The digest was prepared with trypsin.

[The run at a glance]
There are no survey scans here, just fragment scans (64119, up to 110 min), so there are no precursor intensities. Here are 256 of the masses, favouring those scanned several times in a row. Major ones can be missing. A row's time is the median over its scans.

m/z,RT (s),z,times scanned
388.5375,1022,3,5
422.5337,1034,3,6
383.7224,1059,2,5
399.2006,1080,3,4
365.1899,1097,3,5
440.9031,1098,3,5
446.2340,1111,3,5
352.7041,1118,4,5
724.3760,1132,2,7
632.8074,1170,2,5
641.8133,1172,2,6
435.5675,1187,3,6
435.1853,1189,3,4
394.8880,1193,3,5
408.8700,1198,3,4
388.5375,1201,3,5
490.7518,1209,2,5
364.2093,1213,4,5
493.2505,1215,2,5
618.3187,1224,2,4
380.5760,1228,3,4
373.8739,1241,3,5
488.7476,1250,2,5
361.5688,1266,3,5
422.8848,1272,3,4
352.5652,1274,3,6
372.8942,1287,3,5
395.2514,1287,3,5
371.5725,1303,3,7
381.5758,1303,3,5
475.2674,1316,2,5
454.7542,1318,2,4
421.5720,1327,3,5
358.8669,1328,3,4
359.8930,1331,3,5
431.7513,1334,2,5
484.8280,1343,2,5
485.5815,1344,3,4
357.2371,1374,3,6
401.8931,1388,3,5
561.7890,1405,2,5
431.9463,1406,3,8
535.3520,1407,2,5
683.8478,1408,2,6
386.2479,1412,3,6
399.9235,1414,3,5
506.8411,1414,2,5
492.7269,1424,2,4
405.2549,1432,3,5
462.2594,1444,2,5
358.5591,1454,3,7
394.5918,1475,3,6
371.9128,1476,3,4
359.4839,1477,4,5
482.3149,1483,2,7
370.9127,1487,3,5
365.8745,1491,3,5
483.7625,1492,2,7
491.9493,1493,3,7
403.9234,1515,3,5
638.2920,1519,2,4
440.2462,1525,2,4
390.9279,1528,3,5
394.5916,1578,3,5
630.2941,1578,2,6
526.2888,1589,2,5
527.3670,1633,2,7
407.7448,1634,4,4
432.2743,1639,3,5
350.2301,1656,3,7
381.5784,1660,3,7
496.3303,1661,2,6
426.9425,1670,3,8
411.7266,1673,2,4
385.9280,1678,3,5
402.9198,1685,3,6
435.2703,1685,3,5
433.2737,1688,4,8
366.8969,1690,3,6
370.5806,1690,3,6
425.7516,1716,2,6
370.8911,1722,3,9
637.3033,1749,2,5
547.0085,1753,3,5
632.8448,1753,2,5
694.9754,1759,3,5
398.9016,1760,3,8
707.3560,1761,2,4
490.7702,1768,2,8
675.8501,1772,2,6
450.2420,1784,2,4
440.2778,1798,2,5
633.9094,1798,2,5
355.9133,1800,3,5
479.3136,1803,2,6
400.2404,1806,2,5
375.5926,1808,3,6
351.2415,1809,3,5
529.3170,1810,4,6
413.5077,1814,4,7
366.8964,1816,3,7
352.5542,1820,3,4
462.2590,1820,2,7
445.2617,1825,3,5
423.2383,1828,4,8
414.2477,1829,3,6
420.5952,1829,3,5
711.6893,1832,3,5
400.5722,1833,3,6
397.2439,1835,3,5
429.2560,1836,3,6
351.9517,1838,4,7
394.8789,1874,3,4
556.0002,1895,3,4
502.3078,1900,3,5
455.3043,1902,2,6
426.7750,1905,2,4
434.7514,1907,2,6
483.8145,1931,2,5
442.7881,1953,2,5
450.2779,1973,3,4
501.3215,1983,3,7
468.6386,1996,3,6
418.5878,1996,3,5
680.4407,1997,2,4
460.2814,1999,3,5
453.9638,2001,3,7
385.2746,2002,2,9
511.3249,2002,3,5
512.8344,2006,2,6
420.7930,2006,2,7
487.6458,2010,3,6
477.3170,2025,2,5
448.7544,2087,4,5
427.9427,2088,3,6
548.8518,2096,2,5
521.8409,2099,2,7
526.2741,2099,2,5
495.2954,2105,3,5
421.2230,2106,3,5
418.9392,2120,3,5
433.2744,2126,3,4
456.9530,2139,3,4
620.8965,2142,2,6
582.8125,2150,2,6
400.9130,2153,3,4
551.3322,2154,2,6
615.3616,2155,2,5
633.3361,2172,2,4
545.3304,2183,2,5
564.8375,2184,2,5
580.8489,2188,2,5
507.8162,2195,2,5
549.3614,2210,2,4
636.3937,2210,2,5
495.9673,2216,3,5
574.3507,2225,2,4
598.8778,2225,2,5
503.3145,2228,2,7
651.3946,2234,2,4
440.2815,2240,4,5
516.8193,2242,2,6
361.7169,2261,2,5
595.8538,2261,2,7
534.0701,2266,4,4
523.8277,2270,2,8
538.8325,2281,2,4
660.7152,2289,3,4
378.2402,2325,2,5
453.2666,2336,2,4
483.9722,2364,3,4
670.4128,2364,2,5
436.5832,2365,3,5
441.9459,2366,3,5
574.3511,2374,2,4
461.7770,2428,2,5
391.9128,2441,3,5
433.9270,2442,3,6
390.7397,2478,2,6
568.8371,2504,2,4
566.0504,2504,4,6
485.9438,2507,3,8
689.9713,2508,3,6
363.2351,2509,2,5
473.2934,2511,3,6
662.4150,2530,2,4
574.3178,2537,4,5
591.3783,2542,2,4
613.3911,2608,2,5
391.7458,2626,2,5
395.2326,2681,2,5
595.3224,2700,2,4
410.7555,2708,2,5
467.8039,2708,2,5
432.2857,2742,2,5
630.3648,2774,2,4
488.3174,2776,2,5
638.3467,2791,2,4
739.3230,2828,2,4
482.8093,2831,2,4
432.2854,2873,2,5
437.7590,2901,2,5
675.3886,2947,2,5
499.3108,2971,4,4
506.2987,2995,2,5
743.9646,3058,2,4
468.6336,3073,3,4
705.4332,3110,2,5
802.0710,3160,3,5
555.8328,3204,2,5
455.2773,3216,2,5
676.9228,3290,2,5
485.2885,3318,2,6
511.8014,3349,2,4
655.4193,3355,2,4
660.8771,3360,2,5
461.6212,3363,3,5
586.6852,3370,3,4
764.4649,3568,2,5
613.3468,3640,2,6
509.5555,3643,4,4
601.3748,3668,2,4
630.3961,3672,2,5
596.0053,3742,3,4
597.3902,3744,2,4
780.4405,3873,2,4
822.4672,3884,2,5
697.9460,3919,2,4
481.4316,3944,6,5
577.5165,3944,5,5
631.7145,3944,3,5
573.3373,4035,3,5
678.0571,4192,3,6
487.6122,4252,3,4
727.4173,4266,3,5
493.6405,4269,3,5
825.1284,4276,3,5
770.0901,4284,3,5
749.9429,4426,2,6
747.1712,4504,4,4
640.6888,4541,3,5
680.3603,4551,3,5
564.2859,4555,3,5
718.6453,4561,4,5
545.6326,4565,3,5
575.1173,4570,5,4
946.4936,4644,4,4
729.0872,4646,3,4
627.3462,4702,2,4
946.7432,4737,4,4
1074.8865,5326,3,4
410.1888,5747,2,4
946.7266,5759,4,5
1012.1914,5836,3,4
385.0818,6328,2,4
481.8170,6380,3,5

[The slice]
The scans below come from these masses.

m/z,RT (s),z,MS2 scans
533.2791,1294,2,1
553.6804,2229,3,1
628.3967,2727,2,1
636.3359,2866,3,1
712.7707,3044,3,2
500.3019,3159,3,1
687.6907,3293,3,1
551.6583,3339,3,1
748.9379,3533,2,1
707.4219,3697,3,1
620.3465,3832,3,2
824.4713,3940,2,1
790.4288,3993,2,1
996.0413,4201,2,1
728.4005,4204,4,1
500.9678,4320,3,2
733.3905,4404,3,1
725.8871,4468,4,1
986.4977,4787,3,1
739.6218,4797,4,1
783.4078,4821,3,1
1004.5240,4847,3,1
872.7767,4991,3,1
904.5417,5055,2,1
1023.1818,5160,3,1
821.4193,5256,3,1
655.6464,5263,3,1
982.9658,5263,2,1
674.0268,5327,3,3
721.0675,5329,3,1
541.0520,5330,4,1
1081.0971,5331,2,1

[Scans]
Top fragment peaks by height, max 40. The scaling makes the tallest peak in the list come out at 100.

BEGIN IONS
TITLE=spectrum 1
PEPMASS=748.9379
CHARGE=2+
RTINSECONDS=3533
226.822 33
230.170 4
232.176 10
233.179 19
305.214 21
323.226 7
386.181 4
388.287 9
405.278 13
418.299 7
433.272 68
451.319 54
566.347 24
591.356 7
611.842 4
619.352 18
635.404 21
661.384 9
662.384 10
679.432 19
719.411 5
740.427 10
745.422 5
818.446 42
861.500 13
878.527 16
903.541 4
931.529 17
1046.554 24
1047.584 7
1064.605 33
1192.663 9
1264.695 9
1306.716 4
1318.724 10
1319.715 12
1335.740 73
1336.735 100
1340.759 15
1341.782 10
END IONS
Assigned peaks: 305.214 (intact tag) | 386.181 (internal WQA) | 405.278 (a1) | 433.272 (b1) | 451.319 (y1) | 566.347 (y2) | 591.356 (a2) | 619.352 (b2) | 679.432 (y3) | 719.411 (a3) | 740.427 (prec-17^2+) | 818.446 (b4) | 861.500 (y5-17) | 878.527 (y5) | 903.541 (a5) | 931.529 (b5) | 1046.554 (b6) | 1047.584 (y6-17) | 1064.605 (y6)
Putative IDs: {"[+304.2071]-QWQAIDK[+304.2071]": "near certain"}

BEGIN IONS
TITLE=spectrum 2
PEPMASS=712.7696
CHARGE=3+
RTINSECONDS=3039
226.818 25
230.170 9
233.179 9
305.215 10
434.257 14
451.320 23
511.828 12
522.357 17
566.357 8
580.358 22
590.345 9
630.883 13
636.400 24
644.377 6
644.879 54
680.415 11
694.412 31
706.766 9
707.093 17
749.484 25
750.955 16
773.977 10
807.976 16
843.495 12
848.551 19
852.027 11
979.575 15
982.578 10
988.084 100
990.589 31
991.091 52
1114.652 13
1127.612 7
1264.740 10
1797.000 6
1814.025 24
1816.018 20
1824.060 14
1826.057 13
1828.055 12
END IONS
Assigned peaks: 305.215 (intact tag) | 434.257 (b1) | 451.320 (y1) | 511.828 (b4^2+) | 522.357 (y2) | 580.358 (b5^2+) | 590.345 (b3) | 636.400 (y3) | 644.879 (b6^2+) | 694.412 (b7^2+) | 706.766 (prec-18^3+) | 707.093 (prec-17^3+) | 749.484 (y4) | 750.955 (b8^2+) | 773.977 (y8^2+) | 807.976 (b9^2+) | 843.495 (b10^2+) | 848.551 (y5) | 852.027 (y10^2+) | 1114.652 (y7)
Putative IDs: {"[+304.2071]-EGVK[+304.2071]HEVLNAK[+304.2071]": "near certain"}

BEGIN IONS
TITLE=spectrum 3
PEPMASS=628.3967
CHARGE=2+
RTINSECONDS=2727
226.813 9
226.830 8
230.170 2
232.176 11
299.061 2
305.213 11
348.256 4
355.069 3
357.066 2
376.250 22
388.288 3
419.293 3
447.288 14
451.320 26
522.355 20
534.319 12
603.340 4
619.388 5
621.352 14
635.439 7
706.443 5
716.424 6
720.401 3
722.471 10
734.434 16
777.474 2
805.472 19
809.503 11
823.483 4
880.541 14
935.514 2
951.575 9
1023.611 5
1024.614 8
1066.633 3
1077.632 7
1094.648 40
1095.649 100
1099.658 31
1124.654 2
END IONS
Assigned peaks: 305.213 (intact tag) | 348.256 (a1) | 376.250 (b1) | 419.293 (a2) | 447.288 (b2) | 451.320 (y1) | 522.355 (y2) | 534.319 (b3) | 603.340 (b4-18) | 619.388 (prec-18^2+) | 621.352 (b4) | 635.439 (y3) | 706.443 (a5) | 716.424 (b5-18) | 722.471 (y4) | 734.434 (b5) | 777.474 (a6) | 805.472 (b6) | 809.503 (y5) | 880.541 (y6)
Putative IDs: {"[+304.2071]-AASSLAK[+304.2071]": "near certain"}

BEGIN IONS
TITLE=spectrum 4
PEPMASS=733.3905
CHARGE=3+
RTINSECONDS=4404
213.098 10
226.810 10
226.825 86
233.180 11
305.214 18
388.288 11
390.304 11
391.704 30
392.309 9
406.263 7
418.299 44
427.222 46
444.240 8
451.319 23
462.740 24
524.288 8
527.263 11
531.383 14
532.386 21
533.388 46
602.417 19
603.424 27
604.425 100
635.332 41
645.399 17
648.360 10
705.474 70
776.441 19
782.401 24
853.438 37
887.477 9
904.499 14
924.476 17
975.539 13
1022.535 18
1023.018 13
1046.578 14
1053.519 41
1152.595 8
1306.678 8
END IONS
Assigned peaks: 213.098 (y2) | 305.214 (intact tag) | 406.263 (b1) | 444.240 (y5-17^2+) | 635.332 (b3) | 645.399 (y3) | 776.441 (y4) | 782.401 (b4) | 853.438 (b5) | 887.477 (y5-17) | 904.499 (y5) | 924.476 (b6) | 975.539 (y6) | 1046.578 (y7) | 1053.519 (b7) | 1152.595 (b8)
Putative IDs: {"[+304.2071]-TNDFAAEVAAQMK[+304.2071]GH": "near certain"}

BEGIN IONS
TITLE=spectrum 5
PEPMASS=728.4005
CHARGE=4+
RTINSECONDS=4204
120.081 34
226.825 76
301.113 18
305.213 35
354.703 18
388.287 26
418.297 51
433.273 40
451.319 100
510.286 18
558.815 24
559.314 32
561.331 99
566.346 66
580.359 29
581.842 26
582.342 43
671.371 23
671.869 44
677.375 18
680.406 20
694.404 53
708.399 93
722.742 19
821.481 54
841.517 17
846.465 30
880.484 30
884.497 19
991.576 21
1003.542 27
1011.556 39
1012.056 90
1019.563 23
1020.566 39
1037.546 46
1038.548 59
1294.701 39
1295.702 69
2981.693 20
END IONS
Assigned peaks: 120.081 (imm F) | 305.213 (intact tag) | 433.273 (b1) | 451.319 (y1) | 561.331 (b2) | 566.346 (y2) | 677.375 (y3-17) | 680.406 (a3) | 694.404 (y3) | 708.399 (b3) | 821.481 (b4) | 846.465 (y8^2+) | 880.484 (y4)
Putative IDs: {"[+304.2071]-QQFLNGQVDK[+304.2071]YTWQDK[+304.2071]": "near certain"}

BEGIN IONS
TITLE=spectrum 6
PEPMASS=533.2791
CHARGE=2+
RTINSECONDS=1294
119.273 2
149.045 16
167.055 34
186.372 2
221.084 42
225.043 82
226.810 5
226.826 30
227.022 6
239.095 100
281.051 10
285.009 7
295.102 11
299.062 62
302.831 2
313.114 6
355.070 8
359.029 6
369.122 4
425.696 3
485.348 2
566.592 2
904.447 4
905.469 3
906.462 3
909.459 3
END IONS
Assigned peaks: nothing assigned
Putative IDs: no confident match

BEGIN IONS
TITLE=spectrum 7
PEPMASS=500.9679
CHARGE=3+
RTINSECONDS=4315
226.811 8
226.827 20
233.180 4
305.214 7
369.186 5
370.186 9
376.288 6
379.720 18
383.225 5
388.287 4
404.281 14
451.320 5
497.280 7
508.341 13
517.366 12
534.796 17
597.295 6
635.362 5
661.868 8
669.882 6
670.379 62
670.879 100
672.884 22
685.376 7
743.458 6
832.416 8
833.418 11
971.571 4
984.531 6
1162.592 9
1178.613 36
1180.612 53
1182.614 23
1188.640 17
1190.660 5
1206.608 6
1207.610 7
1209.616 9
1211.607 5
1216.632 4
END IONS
Assigned peaks: 305.214 (intact tag) | 376.288 (a1) | 404.281 (b1) | 451.320 (y1) | 517.366 (b2) | 984.531 (y5)
Putative IDs: {"[+304.2071]-VLDRMMK[+304.2071]": "long shot"}

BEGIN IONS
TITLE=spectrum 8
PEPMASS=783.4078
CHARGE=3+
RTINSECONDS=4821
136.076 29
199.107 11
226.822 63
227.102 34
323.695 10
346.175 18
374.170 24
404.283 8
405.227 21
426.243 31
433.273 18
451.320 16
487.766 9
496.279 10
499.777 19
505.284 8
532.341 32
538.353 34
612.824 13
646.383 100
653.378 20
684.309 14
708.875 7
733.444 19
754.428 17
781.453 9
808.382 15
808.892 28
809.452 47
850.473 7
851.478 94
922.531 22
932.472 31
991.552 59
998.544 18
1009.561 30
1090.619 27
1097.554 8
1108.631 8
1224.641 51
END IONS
Assigned peaks: nothing assigned
Putative IDs: no peptide assigned

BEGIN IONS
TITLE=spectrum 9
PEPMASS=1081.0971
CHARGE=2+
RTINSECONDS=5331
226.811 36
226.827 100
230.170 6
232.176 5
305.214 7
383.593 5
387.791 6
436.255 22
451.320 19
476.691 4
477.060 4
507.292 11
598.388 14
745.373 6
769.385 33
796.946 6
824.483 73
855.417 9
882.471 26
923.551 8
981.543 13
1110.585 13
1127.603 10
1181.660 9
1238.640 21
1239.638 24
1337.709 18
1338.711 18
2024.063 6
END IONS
Assigned peaks: 305.214 (intact tag) | 436.255 (b1) | 451.320 (y1) | 507.292 (b2) | 598.388 (y2) | 769.385 (b4) | 824.483 (y4) | 882.471 (b5) | 923.551 (y5) | 981.543 (b6) | 1110.585 (b7) | 1238.640 (b8) | 1239.638 (b8 isotope) | 1337.709 (b9) | 1338.711 (b9 isotope)
Putative IDs: {"[+304.2071]-MAFDLVEQVPEFK[+304.2071]": "near certain"}

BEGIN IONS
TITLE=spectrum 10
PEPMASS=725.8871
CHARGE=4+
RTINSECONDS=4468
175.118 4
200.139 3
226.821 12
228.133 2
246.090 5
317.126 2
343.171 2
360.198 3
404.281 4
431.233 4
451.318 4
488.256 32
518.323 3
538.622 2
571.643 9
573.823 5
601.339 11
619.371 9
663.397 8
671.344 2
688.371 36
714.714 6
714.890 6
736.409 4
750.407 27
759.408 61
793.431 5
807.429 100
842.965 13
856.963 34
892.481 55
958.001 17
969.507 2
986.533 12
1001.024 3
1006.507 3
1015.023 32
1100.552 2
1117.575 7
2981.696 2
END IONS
Assigned peaks: 175.118 (y1) | 200.139 (internal NI-28) | 228.133 (internal NI) | 246.090 (internal MN) | 317.126 (internal AMN) | 343.171 (y3-17) | 360.198 (y3) | 404.281 (b1) | 431.233 (y4) | 488.256 (y5) | 518.323 (b2) | 573.823 (b7^2+) | 601.339 (y6) | 619.371 (b3) | 671.344 (y7-17) | 688.371 (y7) | 714.890 (b11^2+) | 750.407 (b12^2+) | 759.408 (y8) | 807.429 (b13^2+) | 856.963 (b14^2+) | 892.481 (b15^2+) | 958.001 (b16^2+) | 969.507 (y10-17) | 986.533 (y10) | 1006.507 (b17-17^2+) | 1015.023 (b17^2+) | 1100.552 (y11-17) | 1117.575 (y11)
Putative IDs: {"[+304.2071]-VNTIEERPGGAANVAMNIASLGANAR": "near certain"}

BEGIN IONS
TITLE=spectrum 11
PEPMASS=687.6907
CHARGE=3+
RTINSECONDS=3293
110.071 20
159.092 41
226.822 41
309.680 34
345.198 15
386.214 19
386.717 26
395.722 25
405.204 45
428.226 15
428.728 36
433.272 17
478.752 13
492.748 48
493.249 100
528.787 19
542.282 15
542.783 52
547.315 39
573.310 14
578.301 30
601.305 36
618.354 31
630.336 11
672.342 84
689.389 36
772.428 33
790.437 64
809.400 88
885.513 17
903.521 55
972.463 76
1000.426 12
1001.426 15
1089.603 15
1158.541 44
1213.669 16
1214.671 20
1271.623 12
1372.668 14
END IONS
Assigned peaks: 110.071 (imm H) | 159.092 (imm W) | 386.214 (y3) | 405.204 (y7^2+) | 433.272 (b1) | 547.315 (b2) | 601.305 (y5) | 618.354 (b3) | 672.342 (y6) | 689.389 (b4) | 772.428 (b5-18) | 790.437 (b5) | 809.400 (y7) | 885.513 (b6-18) | 903.521 (b6) | 972.463 (y8) | 1089.603 (b7) | 1158.541 (y9) | 1271.623 (y10) | 1372.668 (y11)
Putative IDs: {"[+304.2071]-QNAATLWYHANTPNR": "near certain"}

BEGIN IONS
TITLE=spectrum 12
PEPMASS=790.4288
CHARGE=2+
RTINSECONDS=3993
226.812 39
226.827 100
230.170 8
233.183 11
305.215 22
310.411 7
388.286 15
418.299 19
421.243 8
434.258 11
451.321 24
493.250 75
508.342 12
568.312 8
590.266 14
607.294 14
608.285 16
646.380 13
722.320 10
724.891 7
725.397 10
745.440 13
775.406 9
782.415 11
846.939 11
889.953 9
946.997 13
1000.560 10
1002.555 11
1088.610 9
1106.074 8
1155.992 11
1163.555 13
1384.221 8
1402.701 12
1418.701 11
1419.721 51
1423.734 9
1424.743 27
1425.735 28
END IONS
Assigned peaks: 305.215 (intact tag) | 418.299 (b1) | 590.266 (y5-18) | 608.285 (y5) | 646.380 (b3) | 722.320 (y6) | 745.440 (b4)
Putative IDs: {"[+304.2071]-LNNVLNNDFGR": "very likely"}

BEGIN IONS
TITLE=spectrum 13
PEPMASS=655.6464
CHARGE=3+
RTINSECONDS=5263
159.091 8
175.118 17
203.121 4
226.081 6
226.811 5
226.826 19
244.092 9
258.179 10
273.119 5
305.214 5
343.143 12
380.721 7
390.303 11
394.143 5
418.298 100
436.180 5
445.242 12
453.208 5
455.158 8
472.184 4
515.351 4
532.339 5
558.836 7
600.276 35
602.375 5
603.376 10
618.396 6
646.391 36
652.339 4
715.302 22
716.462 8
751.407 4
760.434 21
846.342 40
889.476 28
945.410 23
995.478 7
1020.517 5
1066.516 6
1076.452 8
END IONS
Assigned peaks: 175.118 (y1) | 226.081 (internal NE-18) | 244.092 (internal NE) | 273.119 (y2-17) | 305.214 (intact tag) | 343.143 (internal PMN) | 390.303 (a1) | 394.143 (internal MDF) | 418.298 (b1) | 436.180 (y3-17) | 453.208 (y3) | 472.184 (internal PMNE) | 515.351 (b2) | 600.276 (y4) | 618.396 (a3) | 646.391 (b3) | 715.302 (y5) | 760.434 (b4) | 846.342 (y6) | 889.476 (b5) | 945.410 (y7) | 1020.517 (b6) | 1076.452 (y8)
Putative IDs: {"[+304.2071]-LPMNEMVMDFYDR": "near certain"}

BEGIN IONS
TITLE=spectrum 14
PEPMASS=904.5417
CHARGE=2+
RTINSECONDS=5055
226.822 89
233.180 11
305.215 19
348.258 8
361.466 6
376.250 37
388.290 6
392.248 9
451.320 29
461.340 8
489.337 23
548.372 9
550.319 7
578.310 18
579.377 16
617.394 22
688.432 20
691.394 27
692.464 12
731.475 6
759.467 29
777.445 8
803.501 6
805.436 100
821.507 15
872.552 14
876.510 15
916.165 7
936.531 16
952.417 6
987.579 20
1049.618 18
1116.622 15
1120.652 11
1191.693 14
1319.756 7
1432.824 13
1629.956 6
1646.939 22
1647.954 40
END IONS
Assigned peaks: 305.215 (intact tag) | 348.258 (a1) | 376.250 (b1) | 451.320 (y1) | 461.340 (a2) | 489.337 (b2) | 579.377 (y2) | 617.394 (b3) | 688.432 (b4) | 692.464 (y3) | 731.475 (a5) | 759.467 (b5) | 803.501 (y4-18) | 821.507 (y4) | 872.552 (b6) | 936.531 (y5) | 987.579 (b7) | 1049.618 (y6) | 1116.622 (b8) | 1120.652 (y7) | 1191.693 (y8) | 1319.756 (y9) | 1432.824 (y10)
Putative IDs: {"[+304.2071]-AIQAALDELQK[+304.2071]": "near certain"}

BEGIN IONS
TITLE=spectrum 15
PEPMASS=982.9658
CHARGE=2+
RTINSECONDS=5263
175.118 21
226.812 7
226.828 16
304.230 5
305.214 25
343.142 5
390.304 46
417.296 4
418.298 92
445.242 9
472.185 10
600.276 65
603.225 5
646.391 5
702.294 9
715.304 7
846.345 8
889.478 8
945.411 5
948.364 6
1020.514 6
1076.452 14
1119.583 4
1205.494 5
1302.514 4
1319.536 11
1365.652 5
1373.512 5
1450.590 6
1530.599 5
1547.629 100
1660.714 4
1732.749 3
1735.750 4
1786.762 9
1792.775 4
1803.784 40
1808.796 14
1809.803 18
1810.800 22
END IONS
Same neutral mass as scan 13, in a different charge state and at about the same time. The peaks in common include that scan's b5, b6, y1, y4, y5, y6, y7 and y8.
Assigned peaks: 175.118 (y1) | 305.214 (intact tag) | 343.142 (internal PMN) | 390.304 (a1) | 418.298 (b1) | 472.185 (internal PMNE) | 600.276 (y4) | 603.225 (internal PMNEM) | 646.391 (b3) | 702.294 (internal PMNEMV) | 715.304 (y5) | 846.345 (y6) | 889.478 (b5) | 945.411 (y7) | 1020.514 (b6) | 1076.452 (y8) | 1119.583 (b7) | 1205.494 (y9) | 1302.514 (y10-17) | 1319.536 (y10) | 1365.652 (b9) | 1450.590 (y11) | 1530.599 (y12-17) | 1547.629 (y12)
Putative IDs: {"[+304.2071]-LPMNEMVMDFYDR": "near certain"}

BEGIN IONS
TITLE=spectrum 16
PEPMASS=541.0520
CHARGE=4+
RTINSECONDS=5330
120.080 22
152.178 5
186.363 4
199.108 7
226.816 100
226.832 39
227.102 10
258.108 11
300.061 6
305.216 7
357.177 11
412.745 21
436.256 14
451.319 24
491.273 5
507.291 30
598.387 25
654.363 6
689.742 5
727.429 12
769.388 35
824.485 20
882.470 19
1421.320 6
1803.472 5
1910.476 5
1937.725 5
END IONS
Same neutral mass as scan 9, at another charge and at about the same time. The peaks in common include scan 9's b1, b2, b4, b5, y1, y2 and y4.
Assigned peaks: 120.080 (imm F) | 199.108 (internal PE-28) | 227.102 (internal PE) | 258.108 (internal EQ) | 305.216 (intact tag) | 357.177 (internal VEQ) | 412.745 (y4^2+) | 436.256 (b1) | 451.319 (y1) | 507.291 (b2) | 598.387 (y2) | 654.363 (b3) | 727.429 (y3) | 769.388 (b4) | 824.485 (y4) | 882.470 (b5)
Putative IDs: {"[+304.2071]-MAFDLVEQVPEFK[+304.2071]": "near certain"}

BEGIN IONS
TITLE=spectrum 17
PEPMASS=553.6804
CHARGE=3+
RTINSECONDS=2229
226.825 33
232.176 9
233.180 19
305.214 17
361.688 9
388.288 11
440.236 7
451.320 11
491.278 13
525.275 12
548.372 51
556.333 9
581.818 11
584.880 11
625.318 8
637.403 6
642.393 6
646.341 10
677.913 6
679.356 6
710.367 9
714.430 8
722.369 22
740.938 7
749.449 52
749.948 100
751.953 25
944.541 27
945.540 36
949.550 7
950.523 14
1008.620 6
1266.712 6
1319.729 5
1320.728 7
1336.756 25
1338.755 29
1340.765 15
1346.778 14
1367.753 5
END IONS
Assigned peaks: 305.214 (intact tag) | 451.320 (y1) | 491.278 (b2) | 548.372 (y2) | 556.333 (b5^2+) | 584.880 (y5^2+) | 642.393 (y6^2+) | 679.356 (b4)
Putative IDs: {"[+304.2071]-ADTSK[+304.2071]PK[+304.2071]": "near certain"}

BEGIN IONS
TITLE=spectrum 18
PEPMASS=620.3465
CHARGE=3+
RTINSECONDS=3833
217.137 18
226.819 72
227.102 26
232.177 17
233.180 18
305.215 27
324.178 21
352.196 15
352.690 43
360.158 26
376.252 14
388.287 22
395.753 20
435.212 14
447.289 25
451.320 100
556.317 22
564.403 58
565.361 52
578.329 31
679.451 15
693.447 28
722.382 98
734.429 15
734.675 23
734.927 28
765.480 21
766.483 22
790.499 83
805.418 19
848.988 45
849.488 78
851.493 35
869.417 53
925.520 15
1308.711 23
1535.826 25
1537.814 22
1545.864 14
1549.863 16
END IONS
Assigned peaks: 305.215 (intact tag) | 376.252 (b1) | 395.753 (y4^2+) | 447.289 (b2) | 451.320 (y1) | 564.403 (y2) | 578.329 (b3) | 693.447 (y3) | 722.382 (b5) | 790.499 (y4) | 805.418 (b6-64) | 869.417 (b6)
Putative IDs: {"[+304.2071]-AAMSGM[+15.9949]LSPELK[+304.2071]": "near certain"}

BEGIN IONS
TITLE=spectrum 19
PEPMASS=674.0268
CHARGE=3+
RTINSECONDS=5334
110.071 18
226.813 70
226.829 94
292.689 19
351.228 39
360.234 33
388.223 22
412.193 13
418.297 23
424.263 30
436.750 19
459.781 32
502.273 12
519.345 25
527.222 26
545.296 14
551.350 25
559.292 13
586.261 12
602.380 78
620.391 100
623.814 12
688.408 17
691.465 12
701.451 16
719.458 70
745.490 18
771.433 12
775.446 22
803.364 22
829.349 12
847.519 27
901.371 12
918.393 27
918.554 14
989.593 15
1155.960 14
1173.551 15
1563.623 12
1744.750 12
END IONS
Assigned peaks: 110.071 (imm H) | 412.193 (y4) | 418.297 (b1) | 519.345 (b2) | 527.222 (y5) | 602.380 (b3-18) | 620.391 (b3) | 691.465 (a4) | 701.451 (b4-18) | 719.458 (b4) | 803.364 (y7) | 847.519 (b5) | 901.371 (y8-17) | 918.393 (y8) | 918.554 (b6) | 989.593 (b7) | 1173.551 (y11)
Putative IDs: {"[+304.2071]-ITTVQAAIDYIN[+0.9840]GHQA": "near certain"}

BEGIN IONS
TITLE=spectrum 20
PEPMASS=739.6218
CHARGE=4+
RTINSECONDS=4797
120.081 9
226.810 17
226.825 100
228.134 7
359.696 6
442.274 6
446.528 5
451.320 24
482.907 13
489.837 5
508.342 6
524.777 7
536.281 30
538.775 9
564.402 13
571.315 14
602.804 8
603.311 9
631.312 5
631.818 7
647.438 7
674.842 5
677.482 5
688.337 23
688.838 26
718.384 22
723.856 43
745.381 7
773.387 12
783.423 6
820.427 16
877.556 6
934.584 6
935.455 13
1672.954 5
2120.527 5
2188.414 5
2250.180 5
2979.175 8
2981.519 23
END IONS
Assigned peaks: 120.081 (imm F) | 359.696 (b3^2+) | 442.274 (b1) | 536.281 (y4) | 538.775 (b6^2+) | 571.315 (b2) | 602.804 (b7^2+) | 603.311 (b7^2+ isotope) | 631.312 (b8^2+) | 631.818 (b8^2+ isotope) | 688.337 (b9^2+) | 688.838 (b9^2+ isotope) | 718.384 (b3) | 723.856 (b10^2+) | 773.387 (b11^2+) | 820.427 (y7) | 935.455 (y8)
Putative IDs: {"[+304.2071]-HEFPNFQGNAVINFTDANVPYTR": "near certain"}

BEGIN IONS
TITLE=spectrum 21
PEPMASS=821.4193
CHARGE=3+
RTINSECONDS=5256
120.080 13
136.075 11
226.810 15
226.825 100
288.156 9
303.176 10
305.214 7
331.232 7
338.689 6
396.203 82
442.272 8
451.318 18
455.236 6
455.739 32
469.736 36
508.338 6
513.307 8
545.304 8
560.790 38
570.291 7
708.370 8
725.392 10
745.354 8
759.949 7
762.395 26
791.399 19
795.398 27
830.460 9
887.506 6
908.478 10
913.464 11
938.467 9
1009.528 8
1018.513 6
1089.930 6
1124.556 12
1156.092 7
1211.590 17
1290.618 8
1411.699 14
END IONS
Assigned peaks: 120.080 (imm F) | 136.075 (imm Y) | 288.156 (internal SLS) | 303.176 (y2) | 305.214 (intact tag) | 338.689 (b3^2+) | 396.203 (b4^2+) | 442.272 (b1) | 469.736 (b5^2+) | 513.307 (b2) | 545.304 (y4) | 560.790 (b7-18^2+) | 708.370 (y5) | 791.399 (b4) | 795.398 (y6) | 908.478 (y7) | 938.467 (b5) | 1009.528 (y8) | 1124.556 (y9) | 1211.590 (y10) | 1411.699 (y12)
Putative IDs: {"[+304.2071]-HAYDFISLSDTISYLEQR": "near certain"}

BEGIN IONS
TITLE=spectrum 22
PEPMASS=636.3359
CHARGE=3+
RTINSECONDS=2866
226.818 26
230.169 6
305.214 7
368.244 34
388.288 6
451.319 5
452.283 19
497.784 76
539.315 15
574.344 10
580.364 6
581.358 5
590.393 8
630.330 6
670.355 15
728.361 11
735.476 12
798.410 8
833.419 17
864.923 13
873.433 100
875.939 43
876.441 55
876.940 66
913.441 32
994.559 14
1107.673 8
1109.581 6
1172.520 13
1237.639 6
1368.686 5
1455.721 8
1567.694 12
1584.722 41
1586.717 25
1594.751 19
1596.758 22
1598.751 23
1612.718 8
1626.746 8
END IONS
Assigned peaks: 305.214 (intact tag) | 368.244 (y3^2+) | 452.283 (b1) | 497.784 (y6^2+) | 539.315 (b2) | 590.393 (y2-17) | 630.330 (prec-18^3+) | 670.355 (b3) | 728.361 (y10^2+) | 735.476 (y3) | 798.410 (b4) | 913.441 (b5) | 994.559 (y6) | 1109.581 (y7) | 1172.520 (b8) | 1237.639 (y8) | 1368.686 (y9) | 1455.721 (y10)
Putative IDs: {"[+304.2071]-FSMQDSGDQK[+304.2071]R": "near certain"}

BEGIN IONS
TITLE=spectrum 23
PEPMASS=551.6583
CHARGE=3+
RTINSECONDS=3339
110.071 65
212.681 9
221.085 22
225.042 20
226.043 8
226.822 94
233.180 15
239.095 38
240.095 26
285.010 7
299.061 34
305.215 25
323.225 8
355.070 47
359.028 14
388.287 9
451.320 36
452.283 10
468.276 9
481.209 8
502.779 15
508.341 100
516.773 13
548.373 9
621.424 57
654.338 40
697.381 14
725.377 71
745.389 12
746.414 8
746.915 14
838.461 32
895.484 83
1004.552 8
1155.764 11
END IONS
Assigned peaks: 110.071 (imm H) | 305.215 (intact tag) | 451.320 (y1) | 468.276 (b1) | 508.341 (y2) | 516.773 (b7^2+) | 621.424 (y3) | 654.338 (b3) | 697.381 (a4) | 725.377 (b4) | 838.461 (b5) | 895.484 (b6)
Putative IDs: {"[+304.2071]-YGQ[+0.9840]AIGHIGK[+304.2071]": "near certain"}

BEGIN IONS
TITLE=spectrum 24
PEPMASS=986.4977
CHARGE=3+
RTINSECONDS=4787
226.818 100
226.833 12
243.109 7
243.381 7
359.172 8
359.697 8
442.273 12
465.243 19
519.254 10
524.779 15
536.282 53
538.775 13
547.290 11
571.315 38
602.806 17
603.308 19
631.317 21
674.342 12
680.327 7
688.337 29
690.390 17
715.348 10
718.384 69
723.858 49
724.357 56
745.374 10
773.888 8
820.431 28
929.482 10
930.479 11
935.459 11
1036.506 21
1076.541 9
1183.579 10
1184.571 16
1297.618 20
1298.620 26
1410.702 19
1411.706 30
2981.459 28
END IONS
Assigned peaks: 243.109 (internal GNA) | 359.172 (internal FPN) | 359.697 (b3^2+) | 442.273 (b1) | 465.243 (b5^2+) | 519.254 (y4-17) | 536.282 (y4) | 538.775 (b6^2+) | 571.315 (b2) | 602.806 (b7^2+) | 603.308 (b7^2+ isotope) | 631.317 (b8^2+) | 688.337 (b9^2+) | 690.390 (a3) | 715.348 (b10-17^2+) | 718.384 (b3) | 723.858 (b10^2+) | 724.357 (b10^2+ isotope) | 820.431 (y7) | 929.482 (b5) | 930.479 (b5 isotope) | 935.459 (y8) | 1036.506 (y9) | 1076.541 (b6) | 1183.579 (y10) | 1184.571 (y21-17^2+) | 1297.618 (y11) | 1298.620 (y11 isotope) | 1410.702 (y12) | 1411.706 (y12 isotope)
Putative IDs: {"[+304.2071]-HEFPNFQGNAVINFTDANVPYTR isolated at M+2": "near certain"}

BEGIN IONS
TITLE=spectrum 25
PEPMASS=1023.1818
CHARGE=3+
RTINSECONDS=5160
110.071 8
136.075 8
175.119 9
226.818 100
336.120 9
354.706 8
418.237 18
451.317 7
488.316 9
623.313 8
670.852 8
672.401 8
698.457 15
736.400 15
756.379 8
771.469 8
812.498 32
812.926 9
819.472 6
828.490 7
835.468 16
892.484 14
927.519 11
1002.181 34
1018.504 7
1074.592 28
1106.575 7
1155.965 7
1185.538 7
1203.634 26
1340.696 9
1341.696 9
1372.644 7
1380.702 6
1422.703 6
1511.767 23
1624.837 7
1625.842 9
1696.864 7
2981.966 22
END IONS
Assigned peaks: 110.071 (imm H) | 136.075 (imm Y) | 175.119 (y1) | 336.120 (internal GYD) | 488.316 (y4) | 623.313 (b3) | 670.852 (y11^2+) | 672.401 (b4-64) | 698.457 (y6) | 736.400 (b4) | 756.379 (y13^2+) | 771.469 (b5-64) | 812.498 (y7) | 812.926 (y14^2+) | 828.490 (b6-64) | 835.468 (b5) | 892.484 (b6) | 927.519 (y8) | 1074.592 (y9) | 1106.575 (b8-64) | 1185.538 (b19^2+) | 1203.634 (y10) | 1340.696 (y11) | 1341.696 (y11 isotope) | 1372.644 (b10) | 1511.767 (y13) | 1624.837 (y14) | 1625.842 (y14 isotope)
Putative IDs: {"[+304.2071]-GM[+15.9949]NLVGYDAMAIGNHEFDNPLTVLR": "near certain"}

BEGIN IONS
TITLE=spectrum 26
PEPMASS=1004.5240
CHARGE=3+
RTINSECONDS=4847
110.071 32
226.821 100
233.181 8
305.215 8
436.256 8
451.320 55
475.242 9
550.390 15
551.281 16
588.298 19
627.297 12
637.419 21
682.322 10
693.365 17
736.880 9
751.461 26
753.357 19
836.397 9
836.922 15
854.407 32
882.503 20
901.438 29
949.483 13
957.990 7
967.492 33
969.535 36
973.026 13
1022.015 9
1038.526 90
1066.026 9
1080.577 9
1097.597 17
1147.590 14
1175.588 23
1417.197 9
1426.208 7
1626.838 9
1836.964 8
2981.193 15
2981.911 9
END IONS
Assigned peaks: 110.071 (imm H) | 305.215 (intact tag) | 436.256 (b1) | 451.320 (y1) | 550.390 (y2) | 551.281 (b2) | 588.298 (b8^2+) | 627.297 (internal PISAEE) | 637.419 (y3) | 682.322 (b3) | 693.365 (b10^2+) | 736.880 (b11^2+) | 751.461 (y4) | 753.357 (b4) | 836.397 (b5-18) | 836.922 (b13^2+) | 854.407 (b5) | 882.503 (y5) | 901.438 (b14^2+) | 949.483 (b6-18) | 957.990 (b15^2+) | 967.492 (b6) | 969.535 (y6) | 1022.015 (b16^2+) | 1038.526 (b7) | 1080.577 (y7-17) | 1097.597 (y7) | 1147.590 (a8) | 1175.588 (b8) | 1626.838 (y12) | 1836.964 (y14)
Putative IDs: {"[+304.2071]-MDMATLAHPISAEELQSMNSVK[+304.2071]": "near certain"}

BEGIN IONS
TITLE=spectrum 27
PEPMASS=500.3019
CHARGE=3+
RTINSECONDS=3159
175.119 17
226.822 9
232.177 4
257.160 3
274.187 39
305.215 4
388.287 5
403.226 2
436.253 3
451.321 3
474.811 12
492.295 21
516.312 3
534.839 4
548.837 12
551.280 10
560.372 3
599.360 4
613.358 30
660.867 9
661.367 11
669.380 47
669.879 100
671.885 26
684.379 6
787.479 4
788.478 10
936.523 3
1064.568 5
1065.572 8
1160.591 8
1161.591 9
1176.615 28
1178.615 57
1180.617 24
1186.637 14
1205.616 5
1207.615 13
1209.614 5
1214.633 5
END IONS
Assigned peaks: 175.119 (y1) | 257.160 (y2-17) | 274.187 (y2) | 305.215 (intact tag) | 403.226 (y3) | 436.253 (b1) | 474.811 (y5^2+) | 492.295 (b3^2+) | 516.312 (y4) | 548.837 (b4^2+) | 551.280 (b2) | 613.358 (b5^2+)
Putative IDs: {"[+304.2071]-MDK[+304.2071]IEVR": "near certain"}

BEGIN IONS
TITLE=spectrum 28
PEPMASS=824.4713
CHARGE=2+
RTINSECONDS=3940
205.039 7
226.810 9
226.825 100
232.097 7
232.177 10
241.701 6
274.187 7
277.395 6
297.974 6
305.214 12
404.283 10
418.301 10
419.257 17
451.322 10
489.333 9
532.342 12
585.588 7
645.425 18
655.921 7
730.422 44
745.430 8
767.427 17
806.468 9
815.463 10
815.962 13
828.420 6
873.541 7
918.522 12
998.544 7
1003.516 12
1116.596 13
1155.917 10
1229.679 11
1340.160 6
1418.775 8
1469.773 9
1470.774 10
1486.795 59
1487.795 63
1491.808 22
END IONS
Assigned peaks: 274.187 (y2) | 305.214 (intact tag) | 419.257 (b1) | 532.342 (b2) | 645.425 (b3) | 730.422 (y6) | 815.463 (prec-18^2+) | 815.962 (prec-17^2+) | 828.420 (y7-17) | 918.522 (b6) | 1003.516 (y9) | 1116.596 (y10) | 1229.679 (y11)
Putative IDs: {"[+304.2071]-NLLSADQLQSVR": "very likely"}

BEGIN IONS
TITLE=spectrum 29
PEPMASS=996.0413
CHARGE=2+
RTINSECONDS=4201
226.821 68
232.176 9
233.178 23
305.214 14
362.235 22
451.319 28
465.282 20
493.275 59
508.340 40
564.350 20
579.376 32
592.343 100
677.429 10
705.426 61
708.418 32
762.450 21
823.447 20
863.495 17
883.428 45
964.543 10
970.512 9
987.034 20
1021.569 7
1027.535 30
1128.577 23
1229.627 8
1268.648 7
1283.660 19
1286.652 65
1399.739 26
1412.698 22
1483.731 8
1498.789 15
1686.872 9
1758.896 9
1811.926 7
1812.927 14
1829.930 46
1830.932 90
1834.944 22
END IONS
Assigned peaks: 305.214 (intact tag) | 362.235 (b1) | 451.319 (y1) | 465.282 (a2) | 493.275 (b2) | 508.340 (y2) | 564.350 (a3) | 579.376 (y3) | 592.343 (b3) | 677.429 (a4) | 705.426 (b4) | 708.418 (y4) | 762.450 (b5) | 823.447 (y5) | 863.495 (b6) | 964.543 (b7) | 970.512 (y6) | 987.034 (prec-18^2+) | 1021.569 (b8) | 1027.535 (y7) | 1128.577 (y8) | 1229.627 (y9) | 1268.648 (y10-18) | 1283.660 (b10) | 1286.652 (y10) | 1399.739 (y11) | 1412.698 (b11) | 1483.731 (b12)
Putative IDs: {"[+304.2071]-GMVIGTTGFDEAGK[+304.2071]": "near certain"}

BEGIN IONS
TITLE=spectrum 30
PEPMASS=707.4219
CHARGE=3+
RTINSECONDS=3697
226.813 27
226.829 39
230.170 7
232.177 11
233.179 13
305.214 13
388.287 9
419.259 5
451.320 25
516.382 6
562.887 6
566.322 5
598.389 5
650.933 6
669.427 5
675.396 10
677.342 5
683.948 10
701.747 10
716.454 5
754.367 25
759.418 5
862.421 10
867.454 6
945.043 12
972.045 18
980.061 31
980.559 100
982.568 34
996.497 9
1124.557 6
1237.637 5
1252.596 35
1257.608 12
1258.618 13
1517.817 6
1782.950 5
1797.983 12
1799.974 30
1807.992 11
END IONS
Assigned peaks: 305.214 (intact tag) | 419.259 (b1) | 451.320 (y1) | 562.887 (y4^2+) | 683.948 (y6^2+) | 701.747 (prec-17^3+) | 754.367 (b4) | 867.454 (b5) | 996.497 (b6) | 1124.557 (b7) | 1237.637 (b8)
Putative IDs: {"[+304.2071]-NGYDLEQLK[+304.2071]K[+304.2071]": "near certain"}

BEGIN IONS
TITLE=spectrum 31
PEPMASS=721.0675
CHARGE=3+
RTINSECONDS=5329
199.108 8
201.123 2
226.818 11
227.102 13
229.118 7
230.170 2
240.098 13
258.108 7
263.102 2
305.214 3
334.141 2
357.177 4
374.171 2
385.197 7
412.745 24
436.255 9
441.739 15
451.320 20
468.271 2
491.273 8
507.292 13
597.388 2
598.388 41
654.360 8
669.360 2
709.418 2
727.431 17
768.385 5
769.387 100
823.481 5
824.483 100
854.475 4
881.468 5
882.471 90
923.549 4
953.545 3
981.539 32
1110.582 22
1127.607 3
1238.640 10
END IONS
The same neutral mass as scan 9, at another charge and at about the same time. Recurring here: that scan's b5, b6, b7, b8, y1, y2, y4 and y5.
Assigned peaks: 199.108 (internal PE-28) | 201.123 (internal DL-28) | 227.102 (internal PE) | 229.118 (internal DL) | 240.098 (internal EQ-18) | 258.108 (internal EQ) | 263.102 (internal FD) | 305.214 (intact tag) | 334.141 (internal AFD) | 357.177 (internal VEQ) | 374.171 (internal PEF) | 412.745 (y4^2+) | 436.255 (b1) | 451.320 (y1) | 507.292 (b2) | 598.388 (y2) | 654.360 (b3) | 709.418 (y3-18) | 727.431 (y3) | 769.387 (b4) | 824.483 (y4) | 854.475 (y12-18^2+) | 882.471 (b5) | 923.549 (y5) | 953.545 (a6) | 981.539 (b6) | 1110.582 (b7) | 1238.640 (b8)
Putative IDs: {"[+304.2071]-MAFDLVEQVPEFK[+304.2071]": "near certain"}

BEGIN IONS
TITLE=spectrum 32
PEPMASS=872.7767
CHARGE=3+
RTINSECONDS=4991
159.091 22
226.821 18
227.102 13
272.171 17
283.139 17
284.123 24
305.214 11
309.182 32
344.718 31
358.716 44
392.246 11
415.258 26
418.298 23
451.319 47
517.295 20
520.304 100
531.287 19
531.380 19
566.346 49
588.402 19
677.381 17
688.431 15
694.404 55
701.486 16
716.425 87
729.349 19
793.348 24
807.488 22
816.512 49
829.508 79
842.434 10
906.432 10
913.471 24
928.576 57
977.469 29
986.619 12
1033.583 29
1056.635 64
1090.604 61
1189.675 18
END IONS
Assigned peaks: 272.171 (y2) | 305.214 (intact tag) | 418.298 (b1) | 531.287 (y5) | 531.380 (b2) | 588.402 (b3) | 701.486 (b4) | 729.349 (y7-64) | 793.348 (y7) | 816.512 (b5) | 842.434 (y8-64) | 906.432 (y8) | 913.471 (y9-64) | 977.469 (y9) | 986.619 (b7)
Putative IDs: {"[+304.2071]-IIGIDLGTTNSC[+47.9847]VAIM[+15.9949]DGTTPR": "likely"}

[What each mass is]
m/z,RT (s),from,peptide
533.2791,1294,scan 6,unknown
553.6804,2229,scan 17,[+304.2071]-ADTSK[+304.2071]PK[+304.2071]
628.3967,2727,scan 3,[+304.2071]-AASSLAK[+304.2071]
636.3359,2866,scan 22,[+304.2071]-FSMQDSGDQK[+304.2071]R
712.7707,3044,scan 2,[+304.2071]-EGVK[+304.2071]HEVLNAK[+304.2071]
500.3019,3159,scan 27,[+304.2071]-MDK[+304.2071]IEVR
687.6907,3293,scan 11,[+304.2071]-QNAATLWYHANTPNR
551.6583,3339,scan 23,[+304.2071]-YGQ[+0.9840]AIGHIGK[+304.2071]
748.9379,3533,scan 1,[+304.2071]-QWQAIDK[+304.2071]
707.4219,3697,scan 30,[+304.2071]-NGYDLEQLK[+304.2071]K[+304.2071]
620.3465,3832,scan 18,[+304.2071]-AAMSGM[+15.9949]LSPELK[+304.2071]
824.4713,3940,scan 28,[+304.2071]-NLLSADQLQSVR
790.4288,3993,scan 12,[+304.2071]-LNNVLNNDFGR
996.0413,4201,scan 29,[+304.2071]-GMVIGTTGFDEAGK[+304.2071]
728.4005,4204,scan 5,[+304.2071]-QQFLNGQVDK[+304.2071]YTWQDK[+304.2071]
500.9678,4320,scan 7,[+304.2071]-VLDRMMK[+304.2071] (only a guess)
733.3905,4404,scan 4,[+304.2071]-TNDFAAEVAAQMK[+304.2071]GH
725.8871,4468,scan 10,[+304.2071]-VNTIEERPGGAANVAMNIASLGANAR
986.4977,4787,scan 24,[+304.2071]-HEFPNFQGNAVINFTDANVPYTR isolated at M+2
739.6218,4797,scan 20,[+304.2071]-HEFPNFQGNAVINFTDANVPYTR
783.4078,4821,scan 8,unknown
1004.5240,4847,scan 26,[+304.2071]-MDMATLAHPISAEELQSMNSVK[+304.2071]
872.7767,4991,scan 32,[+304.2071]-IIGIDLGTTNSC[+47.9847]VAIM[+15.9949]DGTTPR (uncertain)
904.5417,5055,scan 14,[+304.2071]-AIQAALDELQK[+304.2071]
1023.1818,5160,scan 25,[+304.2071]-GM[+15.9949]NLVGYDAMAIGNHEFDNPLTVLR
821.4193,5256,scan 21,[+304.2071]-HAYDFISLSDTISYLEQR
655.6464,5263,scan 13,[+304.2071]-LPMNEMVMDFYDR
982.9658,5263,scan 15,[+304.2071]-LPMNEMVMDFYDR
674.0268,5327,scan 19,[+304.2071]-ITTVQAAIDYIN[+0.9840]GHQA
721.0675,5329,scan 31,[+304.2071]-MAFDLVEQVPEFK[+304.2071]
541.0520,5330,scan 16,[+304.2071]-MAFDLVEQVPEFK[+304.2071]
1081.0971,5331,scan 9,[+304.2071]-MAFDLVEQVPEFK[+304.2071]